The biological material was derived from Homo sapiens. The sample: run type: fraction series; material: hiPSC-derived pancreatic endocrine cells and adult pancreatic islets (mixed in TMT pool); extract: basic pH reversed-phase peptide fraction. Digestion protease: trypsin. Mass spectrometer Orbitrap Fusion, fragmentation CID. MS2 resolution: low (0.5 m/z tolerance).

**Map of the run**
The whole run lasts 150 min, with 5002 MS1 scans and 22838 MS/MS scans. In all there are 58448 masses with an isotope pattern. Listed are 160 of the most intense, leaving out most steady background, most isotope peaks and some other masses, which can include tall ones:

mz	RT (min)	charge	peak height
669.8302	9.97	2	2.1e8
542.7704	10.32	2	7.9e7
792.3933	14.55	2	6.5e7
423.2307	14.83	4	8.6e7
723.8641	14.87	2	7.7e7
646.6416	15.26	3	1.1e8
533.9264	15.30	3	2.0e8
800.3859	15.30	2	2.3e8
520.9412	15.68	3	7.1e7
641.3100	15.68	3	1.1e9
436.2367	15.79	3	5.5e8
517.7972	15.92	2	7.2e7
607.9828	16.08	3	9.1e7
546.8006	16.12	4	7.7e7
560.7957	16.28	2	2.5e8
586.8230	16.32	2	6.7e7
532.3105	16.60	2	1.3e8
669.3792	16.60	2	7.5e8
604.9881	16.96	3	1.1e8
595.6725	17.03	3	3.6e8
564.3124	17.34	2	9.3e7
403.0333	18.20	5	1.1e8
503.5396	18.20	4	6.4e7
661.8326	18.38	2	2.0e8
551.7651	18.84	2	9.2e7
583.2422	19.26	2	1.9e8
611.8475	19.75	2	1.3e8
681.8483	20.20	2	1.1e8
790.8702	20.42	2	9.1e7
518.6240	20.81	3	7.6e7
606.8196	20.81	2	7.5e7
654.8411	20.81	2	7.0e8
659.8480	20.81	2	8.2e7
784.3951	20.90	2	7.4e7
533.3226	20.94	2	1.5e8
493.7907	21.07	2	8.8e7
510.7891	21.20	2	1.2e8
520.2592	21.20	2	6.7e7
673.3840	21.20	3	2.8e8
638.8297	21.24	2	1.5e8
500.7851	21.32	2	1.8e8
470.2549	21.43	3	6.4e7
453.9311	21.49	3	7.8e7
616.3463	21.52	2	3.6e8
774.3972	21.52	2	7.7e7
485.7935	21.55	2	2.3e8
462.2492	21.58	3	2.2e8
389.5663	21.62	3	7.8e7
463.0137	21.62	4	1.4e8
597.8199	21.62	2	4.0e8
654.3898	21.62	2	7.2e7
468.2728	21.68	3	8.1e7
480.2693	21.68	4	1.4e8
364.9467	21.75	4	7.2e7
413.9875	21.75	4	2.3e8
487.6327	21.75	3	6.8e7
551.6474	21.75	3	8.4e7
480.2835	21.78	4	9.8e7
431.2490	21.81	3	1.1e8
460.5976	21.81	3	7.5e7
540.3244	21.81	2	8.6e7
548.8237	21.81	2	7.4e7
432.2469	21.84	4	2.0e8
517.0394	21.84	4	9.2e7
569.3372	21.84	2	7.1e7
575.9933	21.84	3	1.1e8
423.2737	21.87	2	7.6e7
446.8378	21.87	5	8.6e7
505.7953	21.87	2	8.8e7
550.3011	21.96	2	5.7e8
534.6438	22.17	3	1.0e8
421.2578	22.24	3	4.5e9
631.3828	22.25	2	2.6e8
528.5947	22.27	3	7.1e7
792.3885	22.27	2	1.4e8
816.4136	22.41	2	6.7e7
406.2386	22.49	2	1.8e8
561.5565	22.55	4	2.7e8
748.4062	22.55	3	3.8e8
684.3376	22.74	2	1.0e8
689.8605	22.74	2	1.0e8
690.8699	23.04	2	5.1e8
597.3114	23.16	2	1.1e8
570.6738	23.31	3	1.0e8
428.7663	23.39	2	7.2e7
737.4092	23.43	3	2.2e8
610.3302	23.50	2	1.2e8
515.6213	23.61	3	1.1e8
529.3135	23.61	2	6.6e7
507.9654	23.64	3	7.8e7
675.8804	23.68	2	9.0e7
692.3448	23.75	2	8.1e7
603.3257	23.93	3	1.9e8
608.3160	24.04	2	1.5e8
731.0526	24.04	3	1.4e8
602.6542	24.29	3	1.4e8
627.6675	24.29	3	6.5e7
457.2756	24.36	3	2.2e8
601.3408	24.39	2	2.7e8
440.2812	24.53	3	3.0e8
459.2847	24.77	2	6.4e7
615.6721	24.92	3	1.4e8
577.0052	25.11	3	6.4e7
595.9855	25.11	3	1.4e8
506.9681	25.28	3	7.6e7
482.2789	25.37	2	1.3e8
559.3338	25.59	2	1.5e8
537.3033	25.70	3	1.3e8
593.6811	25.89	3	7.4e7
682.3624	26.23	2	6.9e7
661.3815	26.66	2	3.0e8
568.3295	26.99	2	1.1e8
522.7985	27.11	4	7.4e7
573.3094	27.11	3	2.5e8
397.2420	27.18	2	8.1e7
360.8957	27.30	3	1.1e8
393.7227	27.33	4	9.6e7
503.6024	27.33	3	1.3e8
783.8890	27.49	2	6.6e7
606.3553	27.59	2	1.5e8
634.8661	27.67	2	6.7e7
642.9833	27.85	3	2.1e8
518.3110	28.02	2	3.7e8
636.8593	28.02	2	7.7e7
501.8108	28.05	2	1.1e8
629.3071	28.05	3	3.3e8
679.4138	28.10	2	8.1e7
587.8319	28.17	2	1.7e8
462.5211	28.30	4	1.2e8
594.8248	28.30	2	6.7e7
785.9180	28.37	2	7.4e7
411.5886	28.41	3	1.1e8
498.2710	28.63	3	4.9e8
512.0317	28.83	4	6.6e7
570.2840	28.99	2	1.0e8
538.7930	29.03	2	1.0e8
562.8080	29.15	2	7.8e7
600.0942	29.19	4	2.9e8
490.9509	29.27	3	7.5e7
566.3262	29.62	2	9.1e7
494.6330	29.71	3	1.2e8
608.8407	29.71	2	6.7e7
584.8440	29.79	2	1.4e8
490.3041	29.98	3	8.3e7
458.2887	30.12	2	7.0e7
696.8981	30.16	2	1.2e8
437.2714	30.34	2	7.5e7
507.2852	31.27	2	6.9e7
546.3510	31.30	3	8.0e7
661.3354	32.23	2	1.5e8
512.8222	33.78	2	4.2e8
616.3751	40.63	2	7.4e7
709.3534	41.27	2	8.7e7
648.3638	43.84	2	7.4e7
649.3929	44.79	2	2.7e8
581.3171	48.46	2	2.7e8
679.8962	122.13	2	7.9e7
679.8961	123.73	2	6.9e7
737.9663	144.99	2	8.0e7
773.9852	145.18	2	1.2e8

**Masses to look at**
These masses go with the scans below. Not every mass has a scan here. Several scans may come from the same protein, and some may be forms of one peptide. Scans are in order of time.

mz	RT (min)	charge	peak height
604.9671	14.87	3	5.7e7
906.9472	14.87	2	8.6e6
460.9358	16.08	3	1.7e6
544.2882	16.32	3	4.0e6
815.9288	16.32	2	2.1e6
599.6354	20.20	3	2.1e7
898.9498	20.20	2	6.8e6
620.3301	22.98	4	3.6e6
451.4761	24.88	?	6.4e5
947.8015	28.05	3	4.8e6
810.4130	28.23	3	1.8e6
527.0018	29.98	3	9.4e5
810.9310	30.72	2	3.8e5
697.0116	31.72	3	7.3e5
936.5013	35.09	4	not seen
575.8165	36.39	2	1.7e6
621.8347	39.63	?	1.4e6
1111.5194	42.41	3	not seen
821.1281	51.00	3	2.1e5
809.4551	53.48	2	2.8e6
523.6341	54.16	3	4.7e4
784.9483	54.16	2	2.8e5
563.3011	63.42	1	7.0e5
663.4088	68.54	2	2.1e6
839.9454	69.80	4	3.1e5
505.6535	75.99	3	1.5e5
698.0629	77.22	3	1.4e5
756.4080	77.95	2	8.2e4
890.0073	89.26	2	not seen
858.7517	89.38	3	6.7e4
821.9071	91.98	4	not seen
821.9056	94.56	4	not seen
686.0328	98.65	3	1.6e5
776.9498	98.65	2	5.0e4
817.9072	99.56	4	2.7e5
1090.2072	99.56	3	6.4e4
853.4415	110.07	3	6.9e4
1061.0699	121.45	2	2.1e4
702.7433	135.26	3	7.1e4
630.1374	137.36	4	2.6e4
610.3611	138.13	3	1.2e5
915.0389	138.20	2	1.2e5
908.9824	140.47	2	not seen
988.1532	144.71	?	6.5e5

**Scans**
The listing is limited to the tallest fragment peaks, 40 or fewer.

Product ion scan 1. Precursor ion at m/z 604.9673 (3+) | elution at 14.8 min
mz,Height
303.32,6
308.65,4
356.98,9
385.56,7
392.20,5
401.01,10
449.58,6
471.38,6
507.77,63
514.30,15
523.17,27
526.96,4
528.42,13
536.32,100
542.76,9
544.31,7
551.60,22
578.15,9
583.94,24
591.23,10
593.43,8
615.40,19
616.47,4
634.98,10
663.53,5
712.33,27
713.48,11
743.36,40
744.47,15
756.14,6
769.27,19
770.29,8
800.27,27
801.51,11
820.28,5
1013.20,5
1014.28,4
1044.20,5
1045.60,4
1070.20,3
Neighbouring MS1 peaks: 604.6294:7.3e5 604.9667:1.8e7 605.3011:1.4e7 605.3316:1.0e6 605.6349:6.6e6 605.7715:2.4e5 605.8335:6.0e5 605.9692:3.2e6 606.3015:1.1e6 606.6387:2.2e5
Explained peaks: {"y3": 303.32, "y5": 471.38, "y6": 528.42, "y8": 712.33, "y8^2": 356.98, "y9": 769.27, "y9^2": 385.56, "b4": 544.31, "b6": 743.36, "b7": 800.27, "b9^2": 523.17, "b10^2": 551.60, "b15^2": 756.14, "y12-H2O^2": 526.96, "y7 or b5": 615.40, "y8 isotope": 713.48, "b6 isotope": 744.47, "y9 isotope": 770.29}
Best candidate: [TMT6plex]-GEAGAQGPM[Oxidation]GPSGPAGAR, probability 0.99
Protein: Collagen alpha-1(II) chain (COL2A1, P02458)

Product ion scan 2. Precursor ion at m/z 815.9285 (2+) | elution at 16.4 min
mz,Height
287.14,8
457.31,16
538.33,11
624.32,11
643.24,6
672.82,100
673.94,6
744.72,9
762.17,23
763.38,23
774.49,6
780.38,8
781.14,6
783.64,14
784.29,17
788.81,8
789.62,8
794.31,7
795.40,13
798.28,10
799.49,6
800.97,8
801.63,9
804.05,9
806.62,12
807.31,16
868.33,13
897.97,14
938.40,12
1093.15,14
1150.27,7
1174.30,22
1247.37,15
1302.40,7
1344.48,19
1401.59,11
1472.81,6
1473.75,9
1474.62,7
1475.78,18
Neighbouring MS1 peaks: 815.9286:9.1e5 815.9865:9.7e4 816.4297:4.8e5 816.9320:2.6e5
Explained peaks: {"y4": 457.31, "y6": 643.24, "y9": 868.33, "y11": 1093.15, "y12": 1150.27, "y13": 1247.37, "y13^2": 624.32, "y14": 1344.48, "y14^2": 672.82, "b1": 287.14, "b4": 538.33, "b6": 763.38, "b11": 1174.30, "b12": 1302.40, "y8-NH3": 794.31, "prec-H2O^2": 806.62}
Best candidate: [TMT6plex]-GPPGPQGPAGEQGPR, probability 0.99
Protein: Collagen alpha-1(II) chain (COL2A1, P02458)

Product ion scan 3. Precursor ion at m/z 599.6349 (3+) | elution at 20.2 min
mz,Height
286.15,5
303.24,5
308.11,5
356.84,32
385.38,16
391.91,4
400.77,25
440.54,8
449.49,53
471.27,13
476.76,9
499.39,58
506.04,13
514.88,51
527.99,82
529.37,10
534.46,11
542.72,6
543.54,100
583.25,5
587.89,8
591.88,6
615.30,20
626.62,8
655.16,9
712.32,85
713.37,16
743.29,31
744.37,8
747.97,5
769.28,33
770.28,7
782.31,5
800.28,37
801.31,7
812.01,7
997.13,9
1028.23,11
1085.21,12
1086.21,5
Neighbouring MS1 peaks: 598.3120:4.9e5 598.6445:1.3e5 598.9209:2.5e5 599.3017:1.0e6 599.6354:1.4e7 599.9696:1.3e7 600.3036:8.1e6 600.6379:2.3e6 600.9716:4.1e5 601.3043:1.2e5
Compared with scan 1, the neutral mass is about 16.00 Da lighter. Shared peaks include scan 1's b6, b7, y3, y5, y8^2, y9 and y9^2. Moved by the same mass, divided by the ion's charge: scan 1's b9^2 to 514.88, b10^2 to 543.54, b15^2 to 747.97.
Explained peaks: {"y3": 303.24, "y5": 471.27, "y8^2": 356.84, "y9": 769.28, "y9^2": 385.38, "y11^2": 499.39, "b6": 743.29, "b7": 800.28, "b7^2": 400.77, "b9": 1028.23, "b9^2": 514.88, "b10": 1085.21, "b10^2": 543.54, "b15^2": 747.97, "b17^2": 812.01, "y3-NH3": 286.15, "b7-H2O": 782.31, "b10-H2O^2": 534.46, "y6 or y12^2": 527.99, "y7 or b5": 615.30, "y8 or b14^2": 712.32, "b6 isotope": 744.37, "y9 isotope": 770.28, "b7 isotope": 801.31, "b10 isotope": 1086.21}
Best candidate: [TMT6plex]-GEAGAQGPMGPSGPAGAR, probability 0.99
Protein: Collagen alpha-1(II) chain (COL2A1, P02458)

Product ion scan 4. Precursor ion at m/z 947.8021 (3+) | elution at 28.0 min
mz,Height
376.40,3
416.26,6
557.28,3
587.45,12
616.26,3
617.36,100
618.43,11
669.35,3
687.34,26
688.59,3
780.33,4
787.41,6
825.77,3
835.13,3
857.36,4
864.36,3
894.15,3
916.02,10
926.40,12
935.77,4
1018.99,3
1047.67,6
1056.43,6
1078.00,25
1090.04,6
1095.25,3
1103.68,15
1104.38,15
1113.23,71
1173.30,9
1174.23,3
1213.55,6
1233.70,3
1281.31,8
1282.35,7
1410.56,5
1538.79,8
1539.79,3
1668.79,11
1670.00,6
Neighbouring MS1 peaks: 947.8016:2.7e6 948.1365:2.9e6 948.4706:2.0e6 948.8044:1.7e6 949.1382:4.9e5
Explained peaks: {"y1": 376.40, "y4": 617.36, "y6": 787.41, "y10": 1173.30, "y10^2": 587.45, "y15^2": 780.33, "y17^2": 864.36, "y22^2": 1078.00, "y25^2": 1213.55, "b2": 416.26, "b5": 687.34, "b7": 857.36, "b14": 1410.56, "b17": 1668.79, "b17^2": 835.13, "b22^2": 1056.43, "b23^2": 1113.23, "b26^2": 1233.70, "b5-H2O": 669.35, "b8-H2O": 926.40, "b17-H2O^2": 825.77, "b21-H2O^2": 1018.99, "b23-H2O^2 or b23-NH3^2": 1104.38, "y4 isotope": 618.43, "y10 isotope": 1174.23}
Best candidate: [TMT6plex]-GEP[Oxidation]GTP[Oxidation]GSP[Oxidation]GPAGASGNP[Oxidation]GTDGIP[Oxidation]GAK[TMT6plex], probability 0.35
Protein: Collagen alpha-1(II) chain (COL2A1, P02458), if the peptide is right

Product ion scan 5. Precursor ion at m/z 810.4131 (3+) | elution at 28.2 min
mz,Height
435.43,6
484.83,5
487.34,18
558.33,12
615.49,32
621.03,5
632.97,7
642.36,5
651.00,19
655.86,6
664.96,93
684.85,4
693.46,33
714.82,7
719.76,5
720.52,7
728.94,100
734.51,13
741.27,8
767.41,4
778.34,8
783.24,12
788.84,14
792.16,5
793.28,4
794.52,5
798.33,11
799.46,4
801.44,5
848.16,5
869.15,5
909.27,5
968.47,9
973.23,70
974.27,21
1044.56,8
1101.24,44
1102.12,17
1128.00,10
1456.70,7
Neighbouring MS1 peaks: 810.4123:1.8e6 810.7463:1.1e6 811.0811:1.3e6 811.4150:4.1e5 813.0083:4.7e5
Explained peaks: {"y7": 734.51, "y10": 973.23, "y10^2": 487.34, "y11": 1044.56, "y12": 1101.24, "b6": 798.33, "b7^2": 435.43, "b8": 968.47, "b8^2": 484.83, "b9^2": 558.33, "b10^2": 615.49, "b11^2": 664.96, "b12^2": 693.46, "b13": 1456.70, "b13^2": 728.94, "b22^2": 1128.00, "y20-H2O^3": 651.00, "b11-H2O^2": 655.86, "b13-H2O^2": 719.76, "b6 isotope": 799.46, "y10 isotope": 974.27, "y12 isotope": 1102.12}
Best candidate: [TMT6plex]-SGSHTVAVM[Oxidation]NVGAPAAGM[Oxidation]NAAVR, probability 0.90
Protein: ATP-dependent 6-phosphofructokinase, muscle type (PFKM, P08237)

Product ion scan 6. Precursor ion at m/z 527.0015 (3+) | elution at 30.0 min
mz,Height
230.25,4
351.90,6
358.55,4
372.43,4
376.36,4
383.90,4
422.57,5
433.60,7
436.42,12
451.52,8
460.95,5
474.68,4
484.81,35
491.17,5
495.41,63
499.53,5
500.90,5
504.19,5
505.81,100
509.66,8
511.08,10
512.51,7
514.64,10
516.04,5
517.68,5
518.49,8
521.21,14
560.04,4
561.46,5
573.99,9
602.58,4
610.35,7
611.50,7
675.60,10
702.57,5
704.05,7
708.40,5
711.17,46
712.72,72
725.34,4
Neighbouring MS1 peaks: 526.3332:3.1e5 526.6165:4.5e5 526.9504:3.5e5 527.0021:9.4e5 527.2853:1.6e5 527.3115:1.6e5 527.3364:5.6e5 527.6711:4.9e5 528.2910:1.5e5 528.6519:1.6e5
Explained peaks: {"y1": 376.36, "y3": 561.46, "y4": 708.40, "b4^2": 436.42, "b6^2": 573.99, "prec-H2O^3": 521.21}
Best candidate: [TMT6plex]-GK[TMT6plex]VQFQGK[TMT6plex], probability 0.90
Protein: Lupus La protein (SSB, P05455)

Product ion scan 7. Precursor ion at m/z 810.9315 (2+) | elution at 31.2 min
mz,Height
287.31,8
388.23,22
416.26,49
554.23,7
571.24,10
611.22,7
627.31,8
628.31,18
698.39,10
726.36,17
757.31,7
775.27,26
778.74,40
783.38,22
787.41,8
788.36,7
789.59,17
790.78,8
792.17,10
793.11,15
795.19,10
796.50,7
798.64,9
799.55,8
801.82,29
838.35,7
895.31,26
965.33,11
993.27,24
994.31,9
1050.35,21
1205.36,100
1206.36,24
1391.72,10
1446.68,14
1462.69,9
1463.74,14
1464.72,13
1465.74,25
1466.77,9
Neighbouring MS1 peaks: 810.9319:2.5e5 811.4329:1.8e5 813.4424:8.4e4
Explained peaks: {"y5": 571.24, "y6": 628.31, "y8": 838.35, "y9": 895.31, "y13": 1205.36, "b1": 287.31, "b2": 416.26, "b5": 627.31, "b6": 726.36, "b7": 783.38, "b9": 993.27, "b10": 1050.35, "b14": 1446.68, "y5-NH3": 554.23, "y6-NH3": 611.22, "a2": 388.23, "a6": 698.39, "prec-H2O^2": 801.82, "y13 isotope": 1206.36}
Best candidate: [TMT6plex]-GEPGGVGPIGPP[Oxidation]GER, probability 0.65
Protein: Collagen alpha-1(II) chain (COL2A1, P02458), if the peptide is right

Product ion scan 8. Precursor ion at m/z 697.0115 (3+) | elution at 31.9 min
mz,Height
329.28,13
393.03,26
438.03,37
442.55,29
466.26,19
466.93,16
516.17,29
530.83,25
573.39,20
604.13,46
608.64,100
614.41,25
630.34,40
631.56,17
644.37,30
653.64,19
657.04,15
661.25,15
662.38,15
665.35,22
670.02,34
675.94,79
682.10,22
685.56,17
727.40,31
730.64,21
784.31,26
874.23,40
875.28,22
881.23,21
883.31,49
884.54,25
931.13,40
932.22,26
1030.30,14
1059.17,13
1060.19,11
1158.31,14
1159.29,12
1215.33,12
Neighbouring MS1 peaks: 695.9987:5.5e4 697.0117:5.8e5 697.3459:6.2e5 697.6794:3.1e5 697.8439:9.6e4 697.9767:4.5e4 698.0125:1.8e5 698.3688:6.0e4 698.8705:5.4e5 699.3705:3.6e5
Explained peaks: {"y3": 329.28, "y5": 573.39, "y6": 630.34, "y8": 874.23, "y9": 931.13, "y9^2": 466.26, "y11^2": 604.13, "y12^2": 653.64, "y13^2": 682.10, "b5": 614.41, "b6": 727.40, "b7": 784.31, "b8": 883.31, "b9": 1030.30, "b9^2": 516.17, "b11^2": 608.64, "b12^2": 657.04, "b13^2": 730.64, "b16^2": 881.23, "y8 isotope": 875.28, "y9 isotope": 932.22}
Best candidate: [TMT6plex]-AGGAQLGVM[Oxidation]QGPM[Oxidation]GPM[Oxidation]GPR, probability 0.50; else [TMT6plex]-AGGAQLGVM[Oxidation]QGPM[Oxidation]GP[Oxidation]MGPR, probability 0.15
Protein: Collagen alpha-1(II) chain (COL2A1, P02458), if the peptide is right

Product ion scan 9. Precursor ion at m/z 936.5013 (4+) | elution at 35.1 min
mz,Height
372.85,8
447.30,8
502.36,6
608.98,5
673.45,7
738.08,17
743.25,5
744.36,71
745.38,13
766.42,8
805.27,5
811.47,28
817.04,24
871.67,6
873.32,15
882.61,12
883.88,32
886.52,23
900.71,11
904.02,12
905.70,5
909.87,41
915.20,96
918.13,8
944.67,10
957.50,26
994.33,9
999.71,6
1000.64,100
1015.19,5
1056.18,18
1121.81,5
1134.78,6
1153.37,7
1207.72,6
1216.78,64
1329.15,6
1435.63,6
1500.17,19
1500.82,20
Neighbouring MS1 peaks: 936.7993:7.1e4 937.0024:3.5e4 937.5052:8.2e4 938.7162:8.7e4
Explained peaks: {"y2": 447.30, "y5": 744.36, "y5^2": 372.85, "y6": 873.32, "y7": 944.67, "y16^2": 1056.18, "b8^2": 608.98, "b9^2": 673.45, "b11^2": 766.42, "b12^2": 817.04, "b17^3": 811.47, "b22^2": 1435.63, "b22^3": 957.50, "b23^2": 1500.17, "b23^3": 1000.64, "b17-H2O^2": 1207.72, "b10^2 or y17^3": 738.08, "b19^3 or y21^3": 886.52, "b17^2 or b8": 1216.78, "y5 isotope": 745.38}
Best candidate: [TMT6plex]-K[TMT6plex]AEGAATEEEGTPK[TMT6plex]ESEPQAAAEPAEAK[TMT6plex], probability 0.90
Protein: Brain acid soluble protein 1 (BASP1, P80723)

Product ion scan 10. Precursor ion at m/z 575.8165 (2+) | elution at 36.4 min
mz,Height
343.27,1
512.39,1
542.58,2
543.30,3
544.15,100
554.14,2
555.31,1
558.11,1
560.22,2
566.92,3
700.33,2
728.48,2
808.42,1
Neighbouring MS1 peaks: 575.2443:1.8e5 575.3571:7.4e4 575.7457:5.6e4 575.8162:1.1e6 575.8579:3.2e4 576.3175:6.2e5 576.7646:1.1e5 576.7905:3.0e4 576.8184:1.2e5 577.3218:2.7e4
Explained peaks: {"b4": 728.48, "prec-H2O^2": 566.92}
Best candidate: [TMT6plex]-LQAWM[Oxidation]TR, probability 0.90
Protein: Sorting nexin-9 (SNX9, Q9Y5X1)

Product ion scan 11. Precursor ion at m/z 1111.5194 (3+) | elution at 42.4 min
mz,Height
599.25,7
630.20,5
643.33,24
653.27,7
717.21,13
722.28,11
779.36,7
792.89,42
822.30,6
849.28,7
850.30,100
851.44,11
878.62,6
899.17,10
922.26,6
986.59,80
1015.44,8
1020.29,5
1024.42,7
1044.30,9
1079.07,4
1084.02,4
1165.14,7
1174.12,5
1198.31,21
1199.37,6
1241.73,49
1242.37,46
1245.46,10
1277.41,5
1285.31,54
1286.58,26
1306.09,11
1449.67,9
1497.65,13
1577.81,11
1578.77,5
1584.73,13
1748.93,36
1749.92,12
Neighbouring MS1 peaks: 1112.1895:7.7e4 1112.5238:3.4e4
Explained peaks: {"y6": 630.20, "y7": 717.21, "y10": 986.59, "y13": 1285.31, "y13^2": 643.33, "y16": 1584.73, "y16^2": 792.89, "y18^2": 878.62, "y21^2": 1044.30, "y25^2": 1241.73, "y26^2": 1277.41, "y27^2": 1306.09, "b6": 722.28, "b7": 779.36, "b10": 1020.29, "b12": 1245.46, "b14": 1449.67, "b15": 1577.81, "b17": 1748.93, "b20^2": 1024.42, "b23^2": 1174.12, "b18-H2O^2": 922.26, "b20-H2O^2": 1015.44, "b23-H2O^2": 1165.14, "a8": 822.30, "b8 or y17^2": 850.30, "b15 isotope": 1578.77, "b17 isotope": 1749.92}
Best candidate: [TMT6plex]-GPP[Oxidation]GPAGAP[Oxidation]GPQGFQGNP[Oxidation]GEP[Oxidation]GEP[Oxidation]GVSGPMGP[Oxidation]R, probability 0.25; else [TMT6plex]-GP[Oxidation]PGPAGAP[Oxidation]GPQGFQGNP[Oxidation]GEP[Oxidation]GEP[Oxidation]GVSGPM[Oxidation]GPR, probability 0.05
Protein: Collagen alpha-1(II) chain (COL2A1, P02458), if the peptide is right

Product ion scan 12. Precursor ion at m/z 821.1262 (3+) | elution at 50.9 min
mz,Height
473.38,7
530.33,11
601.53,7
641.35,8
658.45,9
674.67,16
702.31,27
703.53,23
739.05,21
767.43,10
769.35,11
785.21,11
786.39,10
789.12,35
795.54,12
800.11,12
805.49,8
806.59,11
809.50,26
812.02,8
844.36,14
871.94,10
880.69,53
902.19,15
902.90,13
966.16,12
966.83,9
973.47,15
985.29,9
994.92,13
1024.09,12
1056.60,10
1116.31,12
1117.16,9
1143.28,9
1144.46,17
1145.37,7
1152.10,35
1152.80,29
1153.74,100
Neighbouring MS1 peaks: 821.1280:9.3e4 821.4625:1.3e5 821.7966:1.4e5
Explained peaks: {"y2": 473.38, "y3": 530.33, "y4": 658.45, "y6": 844.36, "y7^2": 601.53, "y10^2": 739.05, "y11^2": 795.54, "y13^2": 880.69, "y15^2": 973.47, "y16^2": 1024.09, "b5": 702.31, "b8": 985.29, "b9": 1056.60, "b12^2": 809.50, "b14^2": 902.90, "b15^2": 966.83, "b16^2": 994.92, "y4-NH3": 641.35, "y5-H2O": 769.35}
Best candidate: [TMT6plex]-GQTGEP[Oxidation]GIAGFK[TMT6plex]GEQGPK[TMT6plex], probability 0.75
Protein: Collagen alpha-1(II) chain (COL2A1, P02458), if the peptide is right

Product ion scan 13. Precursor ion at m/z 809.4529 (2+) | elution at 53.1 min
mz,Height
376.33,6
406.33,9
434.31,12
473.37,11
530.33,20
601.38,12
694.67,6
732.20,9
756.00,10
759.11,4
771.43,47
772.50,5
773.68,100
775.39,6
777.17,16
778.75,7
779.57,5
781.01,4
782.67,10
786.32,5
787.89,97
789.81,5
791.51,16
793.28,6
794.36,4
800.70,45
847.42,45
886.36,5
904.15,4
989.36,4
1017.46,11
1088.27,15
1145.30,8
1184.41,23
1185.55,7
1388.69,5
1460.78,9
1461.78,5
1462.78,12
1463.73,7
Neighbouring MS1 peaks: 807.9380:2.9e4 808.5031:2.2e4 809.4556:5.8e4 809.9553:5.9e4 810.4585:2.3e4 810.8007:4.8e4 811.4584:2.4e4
Explained peaks: {"y1": 376.33, "y2": 473.37, "y3": 530.33, "y4": 601.38, "y6": 771.43, "y10": 1184.41, "b2": 434.31, "b5": 732.20, "b6": 847.42, "b8": 1017.46, "b9": 1088.27, "b10": 1145.30, "a2": 406.33, "a8": 989.36, "prec-H2O^2": 800.70, "y6 isotope": 772.50, "y10 isotope": 1185.55}
Best candidate: [TMT6plex]-GFP[Oxidation]GQDGLAGPK[TMT6plex], probability 0.70
Protein: Collagen alpha-1(II) chain (COL2A1, P02458), if the peptide is right

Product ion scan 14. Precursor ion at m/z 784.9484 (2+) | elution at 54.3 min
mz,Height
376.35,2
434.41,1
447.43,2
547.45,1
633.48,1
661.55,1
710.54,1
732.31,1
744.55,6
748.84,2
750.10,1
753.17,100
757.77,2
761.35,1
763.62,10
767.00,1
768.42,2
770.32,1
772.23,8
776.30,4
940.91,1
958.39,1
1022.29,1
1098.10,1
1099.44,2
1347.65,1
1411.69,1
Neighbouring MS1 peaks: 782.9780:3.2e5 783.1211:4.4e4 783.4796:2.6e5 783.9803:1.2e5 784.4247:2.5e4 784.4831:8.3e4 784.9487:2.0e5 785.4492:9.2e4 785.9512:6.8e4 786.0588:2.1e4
Explained peaks: {"y1": 376.35, "y2": 447.43, "b3": 547.45, "y5-NH3": 744.55, "prec-H2O^2": 776.30}
Best candidate: [TMT6plex]-GFINM[Oxidation]QSVAK[TMT6plex], probability 0.90
Protein: Death-inducer obliterator 1 (DIDO1, Q9BTC0)

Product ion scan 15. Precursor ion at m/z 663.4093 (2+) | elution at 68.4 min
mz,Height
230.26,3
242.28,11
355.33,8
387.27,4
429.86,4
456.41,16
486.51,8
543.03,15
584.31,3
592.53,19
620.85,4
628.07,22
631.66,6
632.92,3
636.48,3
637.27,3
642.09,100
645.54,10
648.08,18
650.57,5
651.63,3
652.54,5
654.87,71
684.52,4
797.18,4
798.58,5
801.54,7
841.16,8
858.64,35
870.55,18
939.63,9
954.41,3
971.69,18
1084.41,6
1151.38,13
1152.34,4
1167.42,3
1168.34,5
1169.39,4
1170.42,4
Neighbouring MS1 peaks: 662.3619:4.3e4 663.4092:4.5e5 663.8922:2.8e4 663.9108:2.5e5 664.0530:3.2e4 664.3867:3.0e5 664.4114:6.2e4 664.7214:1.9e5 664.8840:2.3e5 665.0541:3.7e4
Explained peaks: {"y3": 387.27, "y4": 543.03, "y5": 642.09, "y7": 870.55, "b2": 456.41, "b4": 684.52, "b6": 939.63, "b8": 1151.38, "b8 isotope": 1152.34}
Best candidate: [TMT6plex]-ILLDVRPDR, probability 0.90
Protein: Probable ATP-dependent RNA helicase DDX53 (DDX53, Q86TM3) (or a close relative)

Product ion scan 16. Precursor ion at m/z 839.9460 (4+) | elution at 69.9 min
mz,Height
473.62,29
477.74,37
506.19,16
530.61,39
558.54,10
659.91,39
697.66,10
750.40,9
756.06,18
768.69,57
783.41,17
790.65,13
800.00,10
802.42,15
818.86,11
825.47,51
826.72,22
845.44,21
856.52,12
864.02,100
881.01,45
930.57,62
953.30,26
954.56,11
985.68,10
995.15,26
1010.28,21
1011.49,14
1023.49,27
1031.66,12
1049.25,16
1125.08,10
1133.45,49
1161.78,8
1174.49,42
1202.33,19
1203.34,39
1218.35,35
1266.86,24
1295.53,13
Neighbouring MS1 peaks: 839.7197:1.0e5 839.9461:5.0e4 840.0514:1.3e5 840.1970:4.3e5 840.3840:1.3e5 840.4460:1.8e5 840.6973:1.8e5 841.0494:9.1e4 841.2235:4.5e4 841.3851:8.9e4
Explained peaks: none made
Best candidate: unidentified

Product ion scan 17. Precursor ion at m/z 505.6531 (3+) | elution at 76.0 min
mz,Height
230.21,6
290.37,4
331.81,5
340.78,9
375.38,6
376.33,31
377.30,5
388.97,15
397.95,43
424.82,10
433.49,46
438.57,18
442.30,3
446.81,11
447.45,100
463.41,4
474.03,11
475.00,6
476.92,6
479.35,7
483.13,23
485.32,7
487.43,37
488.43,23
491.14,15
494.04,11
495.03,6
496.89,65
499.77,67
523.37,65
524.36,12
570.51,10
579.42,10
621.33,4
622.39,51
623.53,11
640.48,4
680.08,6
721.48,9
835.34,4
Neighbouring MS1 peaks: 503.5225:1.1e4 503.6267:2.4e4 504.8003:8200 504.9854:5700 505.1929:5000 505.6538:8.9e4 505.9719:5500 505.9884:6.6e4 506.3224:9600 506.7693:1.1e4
Explained peaks: {"y1": 376.33, "y2": 523.37, "y3": 622.39, "y4": 721.48, "b2": 442.30, "b3": 579.42, "b3^2": 290.37, "b4^2": 340.78, "b5^2": 397.95, "b6^2": 447.45, "b7^2": 496.89, "b8^2": 570.51, "b4-H2O^2": 331.81, "b5-H2O^2": 388.97, "b6-H2O^2": 438.57, "prec-H2O^3": 499.77, "y1 isotope": 377.30, "y2 isotope": 524.36, "y3 isotope": 623.53}
Best candidate: [TMT6plex]-VLHTNVVFK[TMT6plex], probability 0.99
Protein: Neurogenic locus notch homolog protein 1 (NOTCH1, P46531)

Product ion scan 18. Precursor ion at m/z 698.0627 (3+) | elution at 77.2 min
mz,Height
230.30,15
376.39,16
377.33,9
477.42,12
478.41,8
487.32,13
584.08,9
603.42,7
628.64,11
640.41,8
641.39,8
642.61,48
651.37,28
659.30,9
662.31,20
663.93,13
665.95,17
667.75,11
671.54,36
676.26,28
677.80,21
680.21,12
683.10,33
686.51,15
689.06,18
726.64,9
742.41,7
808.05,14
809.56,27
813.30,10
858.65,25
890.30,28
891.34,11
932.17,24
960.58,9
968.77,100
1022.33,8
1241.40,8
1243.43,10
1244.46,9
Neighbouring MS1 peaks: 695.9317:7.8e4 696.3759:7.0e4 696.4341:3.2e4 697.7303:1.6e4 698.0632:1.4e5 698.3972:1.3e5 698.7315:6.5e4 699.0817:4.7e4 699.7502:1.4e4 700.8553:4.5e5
Explained peaks: {"y1": 376.39, "y2": 477.42, "y5": 809.56, "y6^2": 584.08, "y7^2": 640.41, "y8^2": 676.26, "y9^2": 726.64, "y10^2": 808.05, "y11^2": 858.65, "b3": 641.39, "b4": 742.41, "b7^2": 642.61}
Best candidate: [TMT6plex]-FTYTALK[TMT6plex]DGC[Carbamidomethyl]TK[TMT6plex], probability 0.99
Protein: Collagen alpha-1(II) chain (COL2A1, P02458)

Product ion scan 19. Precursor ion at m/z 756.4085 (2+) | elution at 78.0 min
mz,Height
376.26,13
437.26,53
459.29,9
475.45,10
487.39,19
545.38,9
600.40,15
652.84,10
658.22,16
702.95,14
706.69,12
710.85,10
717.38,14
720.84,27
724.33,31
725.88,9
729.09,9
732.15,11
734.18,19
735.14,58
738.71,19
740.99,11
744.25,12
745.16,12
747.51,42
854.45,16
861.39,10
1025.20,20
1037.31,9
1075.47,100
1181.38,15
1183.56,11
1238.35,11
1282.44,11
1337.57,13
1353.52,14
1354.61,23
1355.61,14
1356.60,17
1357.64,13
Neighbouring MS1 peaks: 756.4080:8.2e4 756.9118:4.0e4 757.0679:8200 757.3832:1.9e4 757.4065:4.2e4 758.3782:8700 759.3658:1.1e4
Explained peaks: {"y3": 437.26, "y8": 1025.20, "y10": 1181.38, "b3": 487.39, "b4": 600.40, "b6": 861.39, "b8": 1075.47, "b9": 1238.35, "b10": 1337.57, "a3": 459.29, "prec-H2O^2": 747.51}
Best candidate: [TMT6plex]-TGVLC[Carbamidomethyl]TVDYVR, probability 0.99
Protein: Tyrosine-protein phosphatase non-receptor type 18 (PTPN18, Q99952)

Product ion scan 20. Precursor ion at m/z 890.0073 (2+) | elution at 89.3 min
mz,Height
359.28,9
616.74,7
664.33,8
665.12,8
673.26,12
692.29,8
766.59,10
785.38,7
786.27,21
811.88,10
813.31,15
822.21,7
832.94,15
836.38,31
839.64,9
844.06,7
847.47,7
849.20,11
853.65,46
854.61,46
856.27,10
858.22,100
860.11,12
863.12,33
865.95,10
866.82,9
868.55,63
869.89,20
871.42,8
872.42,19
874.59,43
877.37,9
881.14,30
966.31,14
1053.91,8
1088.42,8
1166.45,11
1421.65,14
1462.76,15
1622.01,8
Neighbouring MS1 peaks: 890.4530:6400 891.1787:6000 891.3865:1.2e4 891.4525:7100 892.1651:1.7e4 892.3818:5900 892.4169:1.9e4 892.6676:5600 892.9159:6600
Explained peaks: {"y4": 766.59, "y5": 853.65, "y6": 966.31, "y8": 1166.45, "y11": 1462.76, "b6": 813.31, "y1-NH3": 359.28, "y5-NH3": 836.38, "a6": 785.38, "prec-H2O^2": 881.14}
Best candidate: [TMT6plex]-SPAQAELSYLNK[TMT6plex], probability 0.90
Protein: Band 4.1-like protein 4B (EPB41L4B, Q9H329)

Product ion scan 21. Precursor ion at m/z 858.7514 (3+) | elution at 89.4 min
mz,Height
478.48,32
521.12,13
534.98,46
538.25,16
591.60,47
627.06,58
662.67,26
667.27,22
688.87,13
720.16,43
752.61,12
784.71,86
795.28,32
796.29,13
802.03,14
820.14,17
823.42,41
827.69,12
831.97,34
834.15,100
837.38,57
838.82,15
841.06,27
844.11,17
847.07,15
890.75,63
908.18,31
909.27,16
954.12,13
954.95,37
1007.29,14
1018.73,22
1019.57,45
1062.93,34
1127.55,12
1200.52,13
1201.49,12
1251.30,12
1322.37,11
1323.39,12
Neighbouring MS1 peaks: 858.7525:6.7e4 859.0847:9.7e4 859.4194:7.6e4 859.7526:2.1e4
Explained peaks: {"y4": 538.25, "y5": 667.27, "y6": 795.28, "y7": 908.18, "y10": 1251.30, "y11": 1322.37, "b6^2": 478.48, "b7^2": 534.98, "b8^2": 591.60, "b9^2": 627.06, "b10^2": 662.67, "b11^2": 720.16, "b12^2": 784.71, "b13^2": 834.15, "b14^2": 890.75, "b15^2": 954.95, "b17^2": 1062.93, "b19^2": 1200.52, "y4-NH3": 521.12, "y8 or y17^2": 1007.29, "y6 isotope": 796.29, "y7 isotope": 909.27}
Best candidate: [TMT6plex]-SM[Oxidation]PHQEILAADEVLQESEM[Oxidation]R, probability 0.99
Protein: Zinc finger protein 148 (ZNF148, Q9UQR1)

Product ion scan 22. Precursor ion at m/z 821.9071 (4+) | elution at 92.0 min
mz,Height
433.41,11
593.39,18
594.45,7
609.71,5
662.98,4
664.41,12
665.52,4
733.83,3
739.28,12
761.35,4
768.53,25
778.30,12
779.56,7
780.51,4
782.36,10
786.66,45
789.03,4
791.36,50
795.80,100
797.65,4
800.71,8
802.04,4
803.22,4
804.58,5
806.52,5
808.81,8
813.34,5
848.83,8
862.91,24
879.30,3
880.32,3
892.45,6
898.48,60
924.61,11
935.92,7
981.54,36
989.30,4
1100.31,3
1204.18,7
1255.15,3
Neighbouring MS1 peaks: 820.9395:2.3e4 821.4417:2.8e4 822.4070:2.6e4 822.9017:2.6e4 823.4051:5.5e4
Explained peaks: {"y2": 433.41, "y3": 593.39, "y4": 664.41, "y5": 778.30, "y10^2": 662.98, "y13^2": 848.83, "b9^2": 739.28, "b10^2": 795.80, "y5-NH3": 761.35, "b10-H2O^2": 786.66, "y3 isotope": 594.45, "y4 isotope": 665.52}
Best candidate: [TMT6plex]-GLLDSEDC[Carbamidomethyl]K[TMT6plex]LPC[Carbamidomethyl]NP[Oxidation]C[Carbamidomethyl]ATTNAC[Carbamidomethyl]GK[TMT6plex], probability 0.20; else [TMT6plex]-GLLDSEDC[Carbamidomethyl]K[TMT6plex]LP[Oxidation]C[Carbamidomethyl]NPC[Carbamidomethyl]ATTNAC[Carbamidomethyl]GK[TMT6plex], probability 0.15

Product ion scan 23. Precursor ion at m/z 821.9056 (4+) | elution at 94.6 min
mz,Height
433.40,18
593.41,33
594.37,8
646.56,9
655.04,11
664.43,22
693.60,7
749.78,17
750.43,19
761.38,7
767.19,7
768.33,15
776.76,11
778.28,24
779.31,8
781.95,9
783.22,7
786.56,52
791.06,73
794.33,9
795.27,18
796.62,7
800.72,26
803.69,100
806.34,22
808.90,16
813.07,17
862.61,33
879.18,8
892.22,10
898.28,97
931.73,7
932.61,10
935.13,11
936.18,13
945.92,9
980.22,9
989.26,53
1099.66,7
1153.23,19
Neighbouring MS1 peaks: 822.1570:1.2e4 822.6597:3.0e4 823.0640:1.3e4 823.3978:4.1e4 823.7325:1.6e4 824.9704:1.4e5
Explained peaks: none made
Best candidate: no reliable match

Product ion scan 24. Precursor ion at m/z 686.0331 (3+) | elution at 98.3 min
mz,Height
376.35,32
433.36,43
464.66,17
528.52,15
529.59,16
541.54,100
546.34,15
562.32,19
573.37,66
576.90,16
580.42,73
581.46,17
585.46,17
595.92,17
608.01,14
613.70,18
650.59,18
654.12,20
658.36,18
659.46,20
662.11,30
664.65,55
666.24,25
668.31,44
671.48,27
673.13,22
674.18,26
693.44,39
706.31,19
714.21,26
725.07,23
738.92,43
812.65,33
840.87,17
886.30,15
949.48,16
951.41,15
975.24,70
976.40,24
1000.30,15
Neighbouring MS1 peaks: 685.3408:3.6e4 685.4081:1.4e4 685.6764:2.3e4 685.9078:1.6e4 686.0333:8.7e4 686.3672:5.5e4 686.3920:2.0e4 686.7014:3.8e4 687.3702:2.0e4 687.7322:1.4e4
Explained peaks: {"y1": 376.35, "y2": 433.36, "y3": 580.42, "y4": 693.44, "y8^2": 541.54, "y9^2": 576.90, "b2": 546.34, "b3": 706.31, "b9^2": 613.70, "b11^2": 738.92, "b12^2": 812.65, "b13^2": 840.87, "y3 isotope": 581.46}
Best candidate: [TMT6plex]-W[Oxidation]NC[Carbamidomethyl]PTAPGPHLFGK[TMT6plex], probability 0.70
Protein: Proto-oncogene Wnt-1 (WNT1, P04628), if the peptide is right

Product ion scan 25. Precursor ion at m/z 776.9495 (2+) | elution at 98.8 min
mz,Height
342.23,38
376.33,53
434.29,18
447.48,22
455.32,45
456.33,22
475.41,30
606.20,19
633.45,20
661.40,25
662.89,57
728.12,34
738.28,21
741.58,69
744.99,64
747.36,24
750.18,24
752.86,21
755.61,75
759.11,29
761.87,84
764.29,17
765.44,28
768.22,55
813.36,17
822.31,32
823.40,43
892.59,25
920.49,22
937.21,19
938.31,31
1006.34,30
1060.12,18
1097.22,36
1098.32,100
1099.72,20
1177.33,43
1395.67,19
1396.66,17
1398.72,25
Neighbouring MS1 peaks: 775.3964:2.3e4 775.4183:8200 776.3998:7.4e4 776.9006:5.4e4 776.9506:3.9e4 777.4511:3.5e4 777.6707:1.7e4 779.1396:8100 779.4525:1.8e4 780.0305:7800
Explained peaks: {"y1": 376.33, "y2": 447.48, "y4": 633.45, "y6": 892.59, "y7": 1006.34, "b2": 434.29, "b4": 661.40, "b6": 920.49, "prec-H2O^2": 768.22}
Best candidate: [TMT6plex]-GFINMQSVAK[TMT6plex], probability 0.99
Protein: Death-inducer obliterator 1 (DIDO1, Q9BTC0)

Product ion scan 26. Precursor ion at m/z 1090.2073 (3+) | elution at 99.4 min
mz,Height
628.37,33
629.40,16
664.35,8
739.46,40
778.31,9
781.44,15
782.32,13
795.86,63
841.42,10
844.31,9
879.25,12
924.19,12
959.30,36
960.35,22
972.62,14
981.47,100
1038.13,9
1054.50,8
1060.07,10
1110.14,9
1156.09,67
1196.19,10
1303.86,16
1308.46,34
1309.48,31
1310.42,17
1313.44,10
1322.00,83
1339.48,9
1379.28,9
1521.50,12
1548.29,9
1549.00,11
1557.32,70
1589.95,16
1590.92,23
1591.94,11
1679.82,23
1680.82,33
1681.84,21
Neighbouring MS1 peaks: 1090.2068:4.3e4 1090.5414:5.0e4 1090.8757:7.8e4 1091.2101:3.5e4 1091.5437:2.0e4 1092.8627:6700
Explained peaks: {"y4": 664.35, "y5": 778.31, "y6": 879.25, "y10": 1308.46, "y13": 1679.82, "b4": 628.37, "b6": 844.31, "b7": 959.30, "b10": 1589.95, "b10^2": 795.86, "b12^2": 924.19, "b13^2": 981.47, "b4 isotope": 629.40, "b7 isotope": 960.35, "y10 isotope": 1309.48}
Best candidate: [TMT6plex]-GLLDSEDC[Carbamidomethyl]K[TMT6plex]LPC[Carbamidomethyl]NPC[Carbamidomethyl]ATTNAC[Carbamidomethyl]GK[TMT6plex], probability 0.90

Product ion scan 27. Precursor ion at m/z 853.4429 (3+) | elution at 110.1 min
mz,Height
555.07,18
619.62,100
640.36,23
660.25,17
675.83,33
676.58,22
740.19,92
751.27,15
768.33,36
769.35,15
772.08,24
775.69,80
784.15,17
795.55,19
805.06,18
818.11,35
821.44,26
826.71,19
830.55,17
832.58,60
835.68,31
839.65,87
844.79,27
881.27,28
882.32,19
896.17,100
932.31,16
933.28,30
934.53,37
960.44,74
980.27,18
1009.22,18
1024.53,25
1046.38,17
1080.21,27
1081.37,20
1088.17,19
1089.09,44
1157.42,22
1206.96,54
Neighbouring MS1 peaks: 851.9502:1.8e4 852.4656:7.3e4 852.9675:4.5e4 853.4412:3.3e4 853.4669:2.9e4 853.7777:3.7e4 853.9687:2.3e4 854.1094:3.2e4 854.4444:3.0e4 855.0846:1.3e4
Explained peaks: {"y5": 640.36, "y6": 768.33, "y7": 881.27, "y8": 1009.22, "b6": 980.27, "b8^2": 619.62, "b9^2": 675.83, "b10^2": 740.19, "b11^2": 775.69, "b12^2": 839.65, "b13^2": 896.17, "b14^2": 960.44, "b15^2": 1024.53, "b17^2": 1157.42, "b18^2": 1206.96, "y6-NH3": 751.27, "b12-H2O^2": 830.55, "y6 isotope": 769.35, "y7 isotope": 882.32}
Best candidate: [TMT6plex]-LHEEEIQELQAQIQEQHVQ, probability 0.99
Protein: Vimentin (VIM, P08670)

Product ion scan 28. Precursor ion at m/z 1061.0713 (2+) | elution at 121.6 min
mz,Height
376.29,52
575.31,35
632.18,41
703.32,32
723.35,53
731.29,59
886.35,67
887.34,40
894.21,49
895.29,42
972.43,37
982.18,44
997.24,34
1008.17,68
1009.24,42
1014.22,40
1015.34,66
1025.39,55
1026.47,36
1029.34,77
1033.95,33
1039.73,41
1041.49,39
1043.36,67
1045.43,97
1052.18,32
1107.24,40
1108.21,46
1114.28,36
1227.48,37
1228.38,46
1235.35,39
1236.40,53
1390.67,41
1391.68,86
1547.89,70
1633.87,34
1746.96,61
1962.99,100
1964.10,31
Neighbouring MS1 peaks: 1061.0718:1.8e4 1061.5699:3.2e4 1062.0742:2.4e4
Explained peaks: {"y1": 376.29, "y4": 723.35, "y5": 886.35, "y8": 1227.48, "y9": 1390.67, "b3": 575.31, "b4": 632.18, "b5": 731.29, "b6": 894.21, "a5": 703.32, "prec-H2O^2": 1052.18, "y5 isotope": 887.34}
Best candidate: [TMT6plex]-SEEGVYNVQYSFIK[TMT6plex], probability 0.99
Protein: Palmitoyl-protein thioesterase ABHD10, mitochondrial (ABHD10, Q9NUJ1)

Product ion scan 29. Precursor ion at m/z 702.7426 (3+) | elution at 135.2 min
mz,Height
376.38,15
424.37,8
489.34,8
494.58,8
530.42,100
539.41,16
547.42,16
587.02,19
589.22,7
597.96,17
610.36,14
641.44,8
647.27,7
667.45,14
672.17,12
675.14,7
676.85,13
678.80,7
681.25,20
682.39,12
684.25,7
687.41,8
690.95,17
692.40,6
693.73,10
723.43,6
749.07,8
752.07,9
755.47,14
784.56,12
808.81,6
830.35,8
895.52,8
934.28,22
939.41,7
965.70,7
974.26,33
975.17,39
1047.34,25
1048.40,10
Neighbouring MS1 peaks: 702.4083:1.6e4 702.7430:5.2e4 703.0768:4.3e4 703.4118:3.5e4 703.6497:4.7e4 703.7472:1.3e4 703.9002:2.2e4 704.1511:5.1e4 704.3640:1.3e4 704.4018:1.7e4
Explained peaks: {"y1": 376.38, "y2": 539.41, "y3": 610.36, "y4": 723.43, "y6": 934.28, "y7": 1047.34, "y13^2": 895.52, "b5^2": 424.37, "b7^2": 530.42, "b8^2": 587.02, "b10^2": 692.40, "b11^2": 749.07, "b12^2": 784.56, "b5-NH3": 830.35, "y7 isotope": 1048.40}
Best candidate: [TMT6plex]-SFLNRPDLPNLAYK[TMT6plex], probability 0.99
Protein: Palmitoyl-protein thioesterase ABHD10, mitochondrial (ABHD10, Q9NUJ1)

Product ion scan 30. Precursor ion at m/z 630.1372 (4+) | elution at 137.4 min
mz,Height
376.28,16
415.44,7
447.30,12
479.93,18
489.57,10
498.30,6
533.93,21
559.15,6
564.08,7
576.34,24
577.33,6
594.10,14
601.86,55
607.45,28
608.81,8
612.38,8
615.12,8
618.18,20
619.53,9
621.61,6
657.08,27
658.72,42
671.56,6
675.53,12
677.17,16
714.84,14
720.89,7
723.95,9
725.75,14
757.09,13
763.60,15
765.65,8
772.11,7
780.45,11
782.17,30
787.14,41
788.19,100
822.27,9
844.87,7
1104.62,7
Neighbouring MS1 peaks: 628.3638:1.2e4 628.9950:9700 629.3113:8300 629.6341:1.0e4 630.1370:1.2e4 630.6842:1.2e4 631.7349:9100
Explained peaks: {"y1": 376.28, "y2": 489.57, "y3": 618.18, "y6^2": 601.86, "y8^2": 723.95, "y9^2": 780.45, "y10^2": 844.87, "b3^2": 415.44, "b4^2": 479.93, "b7^2": 658.72, "b11^3": 677.17}
Best candidate: [TMT6plex]-IK[TMT6plex]EELEDLNK[TMT6plex]EIK[TMT6plex], probability 0.99
Protein: Syntaxin-2 (STX2, P32856)

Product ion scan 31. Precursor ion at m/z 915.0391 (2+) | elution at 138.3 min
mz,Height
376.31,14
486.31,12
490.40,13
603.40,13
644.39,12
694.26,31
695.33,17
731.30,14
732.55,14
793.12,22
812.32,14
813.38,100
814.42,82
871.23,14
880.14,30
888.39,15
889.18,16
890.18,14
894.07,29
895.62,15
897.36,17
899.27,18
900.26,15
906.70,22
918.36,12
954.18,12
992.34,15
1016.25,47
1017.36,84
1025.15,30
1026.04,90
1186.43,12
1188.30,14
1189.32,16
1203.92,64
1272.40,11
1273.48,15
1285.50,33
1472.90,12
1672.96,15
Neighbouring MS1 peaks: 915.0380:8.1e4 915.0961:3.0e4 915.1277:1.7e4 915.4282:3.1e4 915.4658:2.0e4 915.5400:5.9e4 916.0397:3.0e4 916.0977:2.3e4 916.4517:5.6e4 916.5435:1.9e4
Explained peaks: {"y1": 376.31, "y2": 490.40, "y3": 603.40, "y5": 813.38, "b2": 486.31, "b4": 644.39, "b5": 731.30, "b7": 1016.25, "y6-NH3": 895.62}
Best candidate: [TMT6plex]-QQASSWVPLLNK[TMT6plex], probability 0.99
Protein: Secreted frizzled-related protein 1 (SFRP1, Q8N474)

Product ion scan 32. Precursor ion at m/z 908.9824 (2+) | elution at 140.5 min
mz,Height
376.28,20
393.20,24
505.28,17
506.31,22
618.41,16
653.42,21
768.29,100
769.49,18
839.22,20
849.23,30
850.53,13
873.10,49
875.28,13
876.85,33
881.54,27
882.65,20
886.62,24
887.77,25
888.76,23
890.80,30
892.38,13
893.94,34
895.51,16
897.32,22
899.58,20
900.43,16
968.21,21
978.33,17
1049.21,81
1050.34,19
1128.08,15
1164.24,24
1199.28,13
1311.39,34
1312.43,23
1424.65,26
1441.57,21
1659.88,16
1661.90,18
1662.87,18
Explained peaks: {"y1": 376.28, "y2": 505.28, "y3": 618.41, "y5": 849.23, "y6": 978.33, "y7": 1049.21, "y8": 1164.24, "y9": 1311.39, "y10": 1424.65, "b1": 393.20, "b2": 506.31, "b3": 653.42, "b4": 768.29, "b5": 839.22, "b6": 968.21, "b8": 1199.28, "b10": 1441.57, "prec-H2O^2": 899.58, "b4 isotope": 769.49, "y7 isotope": 1050.34}
Best candidate: [TMT6plex]-YIFDAEC[Carbamidomethyl]ALEK[TMT6plex], probability 0.99
Protein: DNA polymerase alpha catalytic subunit (POLA1, P09884)

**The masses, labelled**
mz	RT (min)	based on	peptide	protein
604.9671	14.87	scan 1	[TMT6plex]-GEAGAQGPM[Oxidation]GPSGPAGAR	COL2A1
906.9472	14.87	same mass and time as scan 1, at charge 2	[TMT6plex]-GEAGAQGPM[Oxidation]GPSGPAGAR	COL2A1
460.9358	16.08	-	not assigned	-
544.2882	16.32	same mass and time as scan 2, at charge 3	[TMT6plex]-GPPGPQGPAGEQGPR	COL2A1
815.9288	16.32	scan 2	[TMT6plex]-GPPGPQGPAGEQGPR	COL2A1
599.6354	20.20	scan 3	[TMT6plex]-GEAGAQGPMGPSGPAGAR	COL2A1
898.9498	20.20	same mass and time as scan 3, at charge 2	[TMT6plex]-GEAGAQGPMGPSGPAGAR	COL2A1
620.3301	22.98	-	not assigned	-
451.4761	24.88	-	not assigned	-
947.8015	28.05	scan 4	[TMT6plex]-GEP[Oxidation]GTP[Oxidation]GSP[Oxidation]GPAGASGNP[Oxidation]GTDGIP[Oxidation]GAK[TMT6plex] (only a guess)	COL2A1, if the peptide is right
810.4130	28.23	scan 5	[TMT6plex]-SGSHTVAVM[Oxidation]NVGAPAAGM[Oxidation]NAAVR	PFKM
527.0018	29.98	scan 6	[TMT6plex]-GK[TMT6plex]VQFQGK[TMT6plex]	SSB
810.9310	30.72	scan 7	[TMT6plex]-GEPGGVGPIGPP[Oxidation]GER (uncertain)	COL2A1, if the peptide is right
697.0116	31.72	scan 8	[TMT6plex]-AGGAQLGVM[Oxidation]QGPM[Oxidation]GPM[Oxidation]GPR (uncertain)	COL2A1, if the peptide is right
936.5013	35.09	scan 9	[TMT6plex]-K[TMT6plex]AEGAATEEEGTPK[TMT6plex]ESEPQAAAEPAEAK[TMT6plex]	BASP1
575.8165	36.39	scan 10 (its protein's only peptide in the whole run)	[TMT6plex]-LQAWM[Oxidation]TR	SNX9 (rests on one peptide)
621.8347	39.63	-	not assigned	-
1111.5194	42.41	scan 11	[TMT6plex]-GPP[Oxidation]GPAGAP[Oxidation]GPQGFQGNP[Oxidation]GEP[Oxidation]GEP[Oxidation]GVSGPMGP[Oxidation]R (only a guess)	COL2A1, if the peptide is right
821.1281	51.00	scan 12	[TMT6plex]-GQTGEP[Oxidation]GIAGFK[TMT6plex]GEQGPK[TMT6plex] (uncertain)	COL2A1, if the peptide is right
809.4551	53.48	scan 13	[TMT6plex]-GFP[Oxidation]GQDGLAGPK[TMT6plex] (uncertain)	COL2A1, if the peptide is right
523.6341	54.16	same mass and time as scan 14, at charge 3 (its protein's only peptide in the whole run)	[TMT6plex]-GFINM[Oxidation]QSVAK[TMT6plex]	DIDO1 (rests on one peptide)
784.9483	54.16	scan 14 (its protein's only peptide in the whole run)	[TMT6plex]-GFINM[Oxidation]QSVAK[TMT6plex]	DIDO1 (rests on one peptide)
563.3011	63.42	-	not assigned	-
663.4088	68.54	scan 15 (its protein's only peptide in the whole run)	[TMT6plex]-ILLDVRPDR	DDX53 (or a close relative) (rests on one peptide)
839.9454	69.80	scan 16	not assigned	-
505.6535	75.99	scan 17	[TMT6plex]-VLHTNVVFK[TMT6plex]	NOTCH1
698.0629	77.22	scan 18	[TMT6plex]-FTYTALK[TMT6plex]DGC[Carbamidomethyl]TK[TMT6plex]	COL2A1
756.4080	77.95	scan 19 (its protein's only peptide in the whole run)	[TMT6plex]-TGVLC[Carbamidomethyl]TVDYVR	PTPN18 (rests on one peptide)
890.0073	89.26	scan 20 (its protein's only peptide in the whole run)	[TMT6plex]-SPAQAELSYLNK[TMT6plex]	EPB41L4B (rests on one peptide)
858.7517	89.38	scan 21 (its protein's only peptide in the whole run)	[TMT6plex]-SM[Oxidation]PHQEILAADEVLQESEM[Oxidation]R	ZNF148 (rests on one peptide)
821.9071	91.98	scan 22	[TMT6plex]-GLLDSEDC[Carbamidomethyl]K[TMT6plex]LPC[Carbamidomethyl]NP[Oxidation]C[Carbamidomethyl]ATTNAC[Carbamidomethyl]GK[TMT6plex] (only a guess)	-
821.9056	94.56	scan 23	not assigned	-
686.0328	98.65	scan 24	[TMT6plex]-W[Oxidation]NC[Carbamidomethyl]PTAPGPHLFGK[TMT6plex] (uncertain)	WNT1, if the peptide is right
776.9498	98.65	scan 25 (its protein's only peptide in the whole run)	[TMT6plex]-GFINMQSVAK[TMT6plex]	DIDO1 (rests on one peptide)
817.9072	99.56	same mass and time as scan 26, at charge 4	[TMT6plex]-GLLDSEDC[Carbamidomethyl]K[TMT6plex]LPC[Carbamidomethyl]NPC[Carbamidomethyl]ATTNAC[Carbamidomethyl]GK[TMT6plex]	-
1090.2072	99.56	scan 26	[TMT6plex]-GLLDSEDC[Carbamidomethyl]K[TMT6plex]LPC[Carbamidomethyl]NPC[Carbamidomethyl]ATTNAC[Carbamidomethyl]GK[TMT6plex]	-
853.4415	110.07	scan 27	[TMT6plex]-LHEEEIQELQAQIQEQHVQ	VIM
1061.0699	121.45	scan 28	[TMT6plex]-SEEGVYNVQYSFIK[TMT6plex]	ABHD10
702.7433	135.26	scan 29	[TMT6plex]-SFLNRPDLPNLAYK[TMT6plex]	ABHD10
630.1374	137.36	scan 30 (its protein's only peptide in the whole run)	[TMT6plex]-IK[TMT6plex]EELEDLNK[TMT6plex]EIK[TMT6plex]	STX2 (rests on one peptide)
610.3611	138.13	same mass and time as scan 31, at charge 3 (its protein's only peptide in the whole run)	[TMT6plex]-QQASSWVPLLNK[TMT6plex]	SFRP1 (rests on one peptide)
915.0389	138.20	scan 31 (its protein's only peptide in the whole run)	[TMT6plex]-QQASSWVPLLNK[TMT6plex]	SFRP1 (rests on one peptide)
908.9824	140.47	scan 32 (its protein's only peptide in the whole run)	[TMT6plex]-YIFDAEC[Carbamidomethyl]ALEK[TMT6plex]	POLA1 (rests on one peptide)
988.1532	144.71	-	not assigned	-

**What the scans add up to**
- Scans 1, 2, 3 and 18: 3 peptides of Collagen alpha-1(II) chain (COL2A1, P02458). These scans cover residues 120-134, 1089-1106 and 1429-1440 of its 1487 residues. Scans 4, 7, 8, 11, 12 and 13 may belong here too.
- Scans 28 and 29: 2 peptides of Palmitoyl-protein thioesterase ABHD10, mitochondrial (ABHD10, Q9NUJ1). These scans cover residues 56-69 and 210-223 of its 306 residues.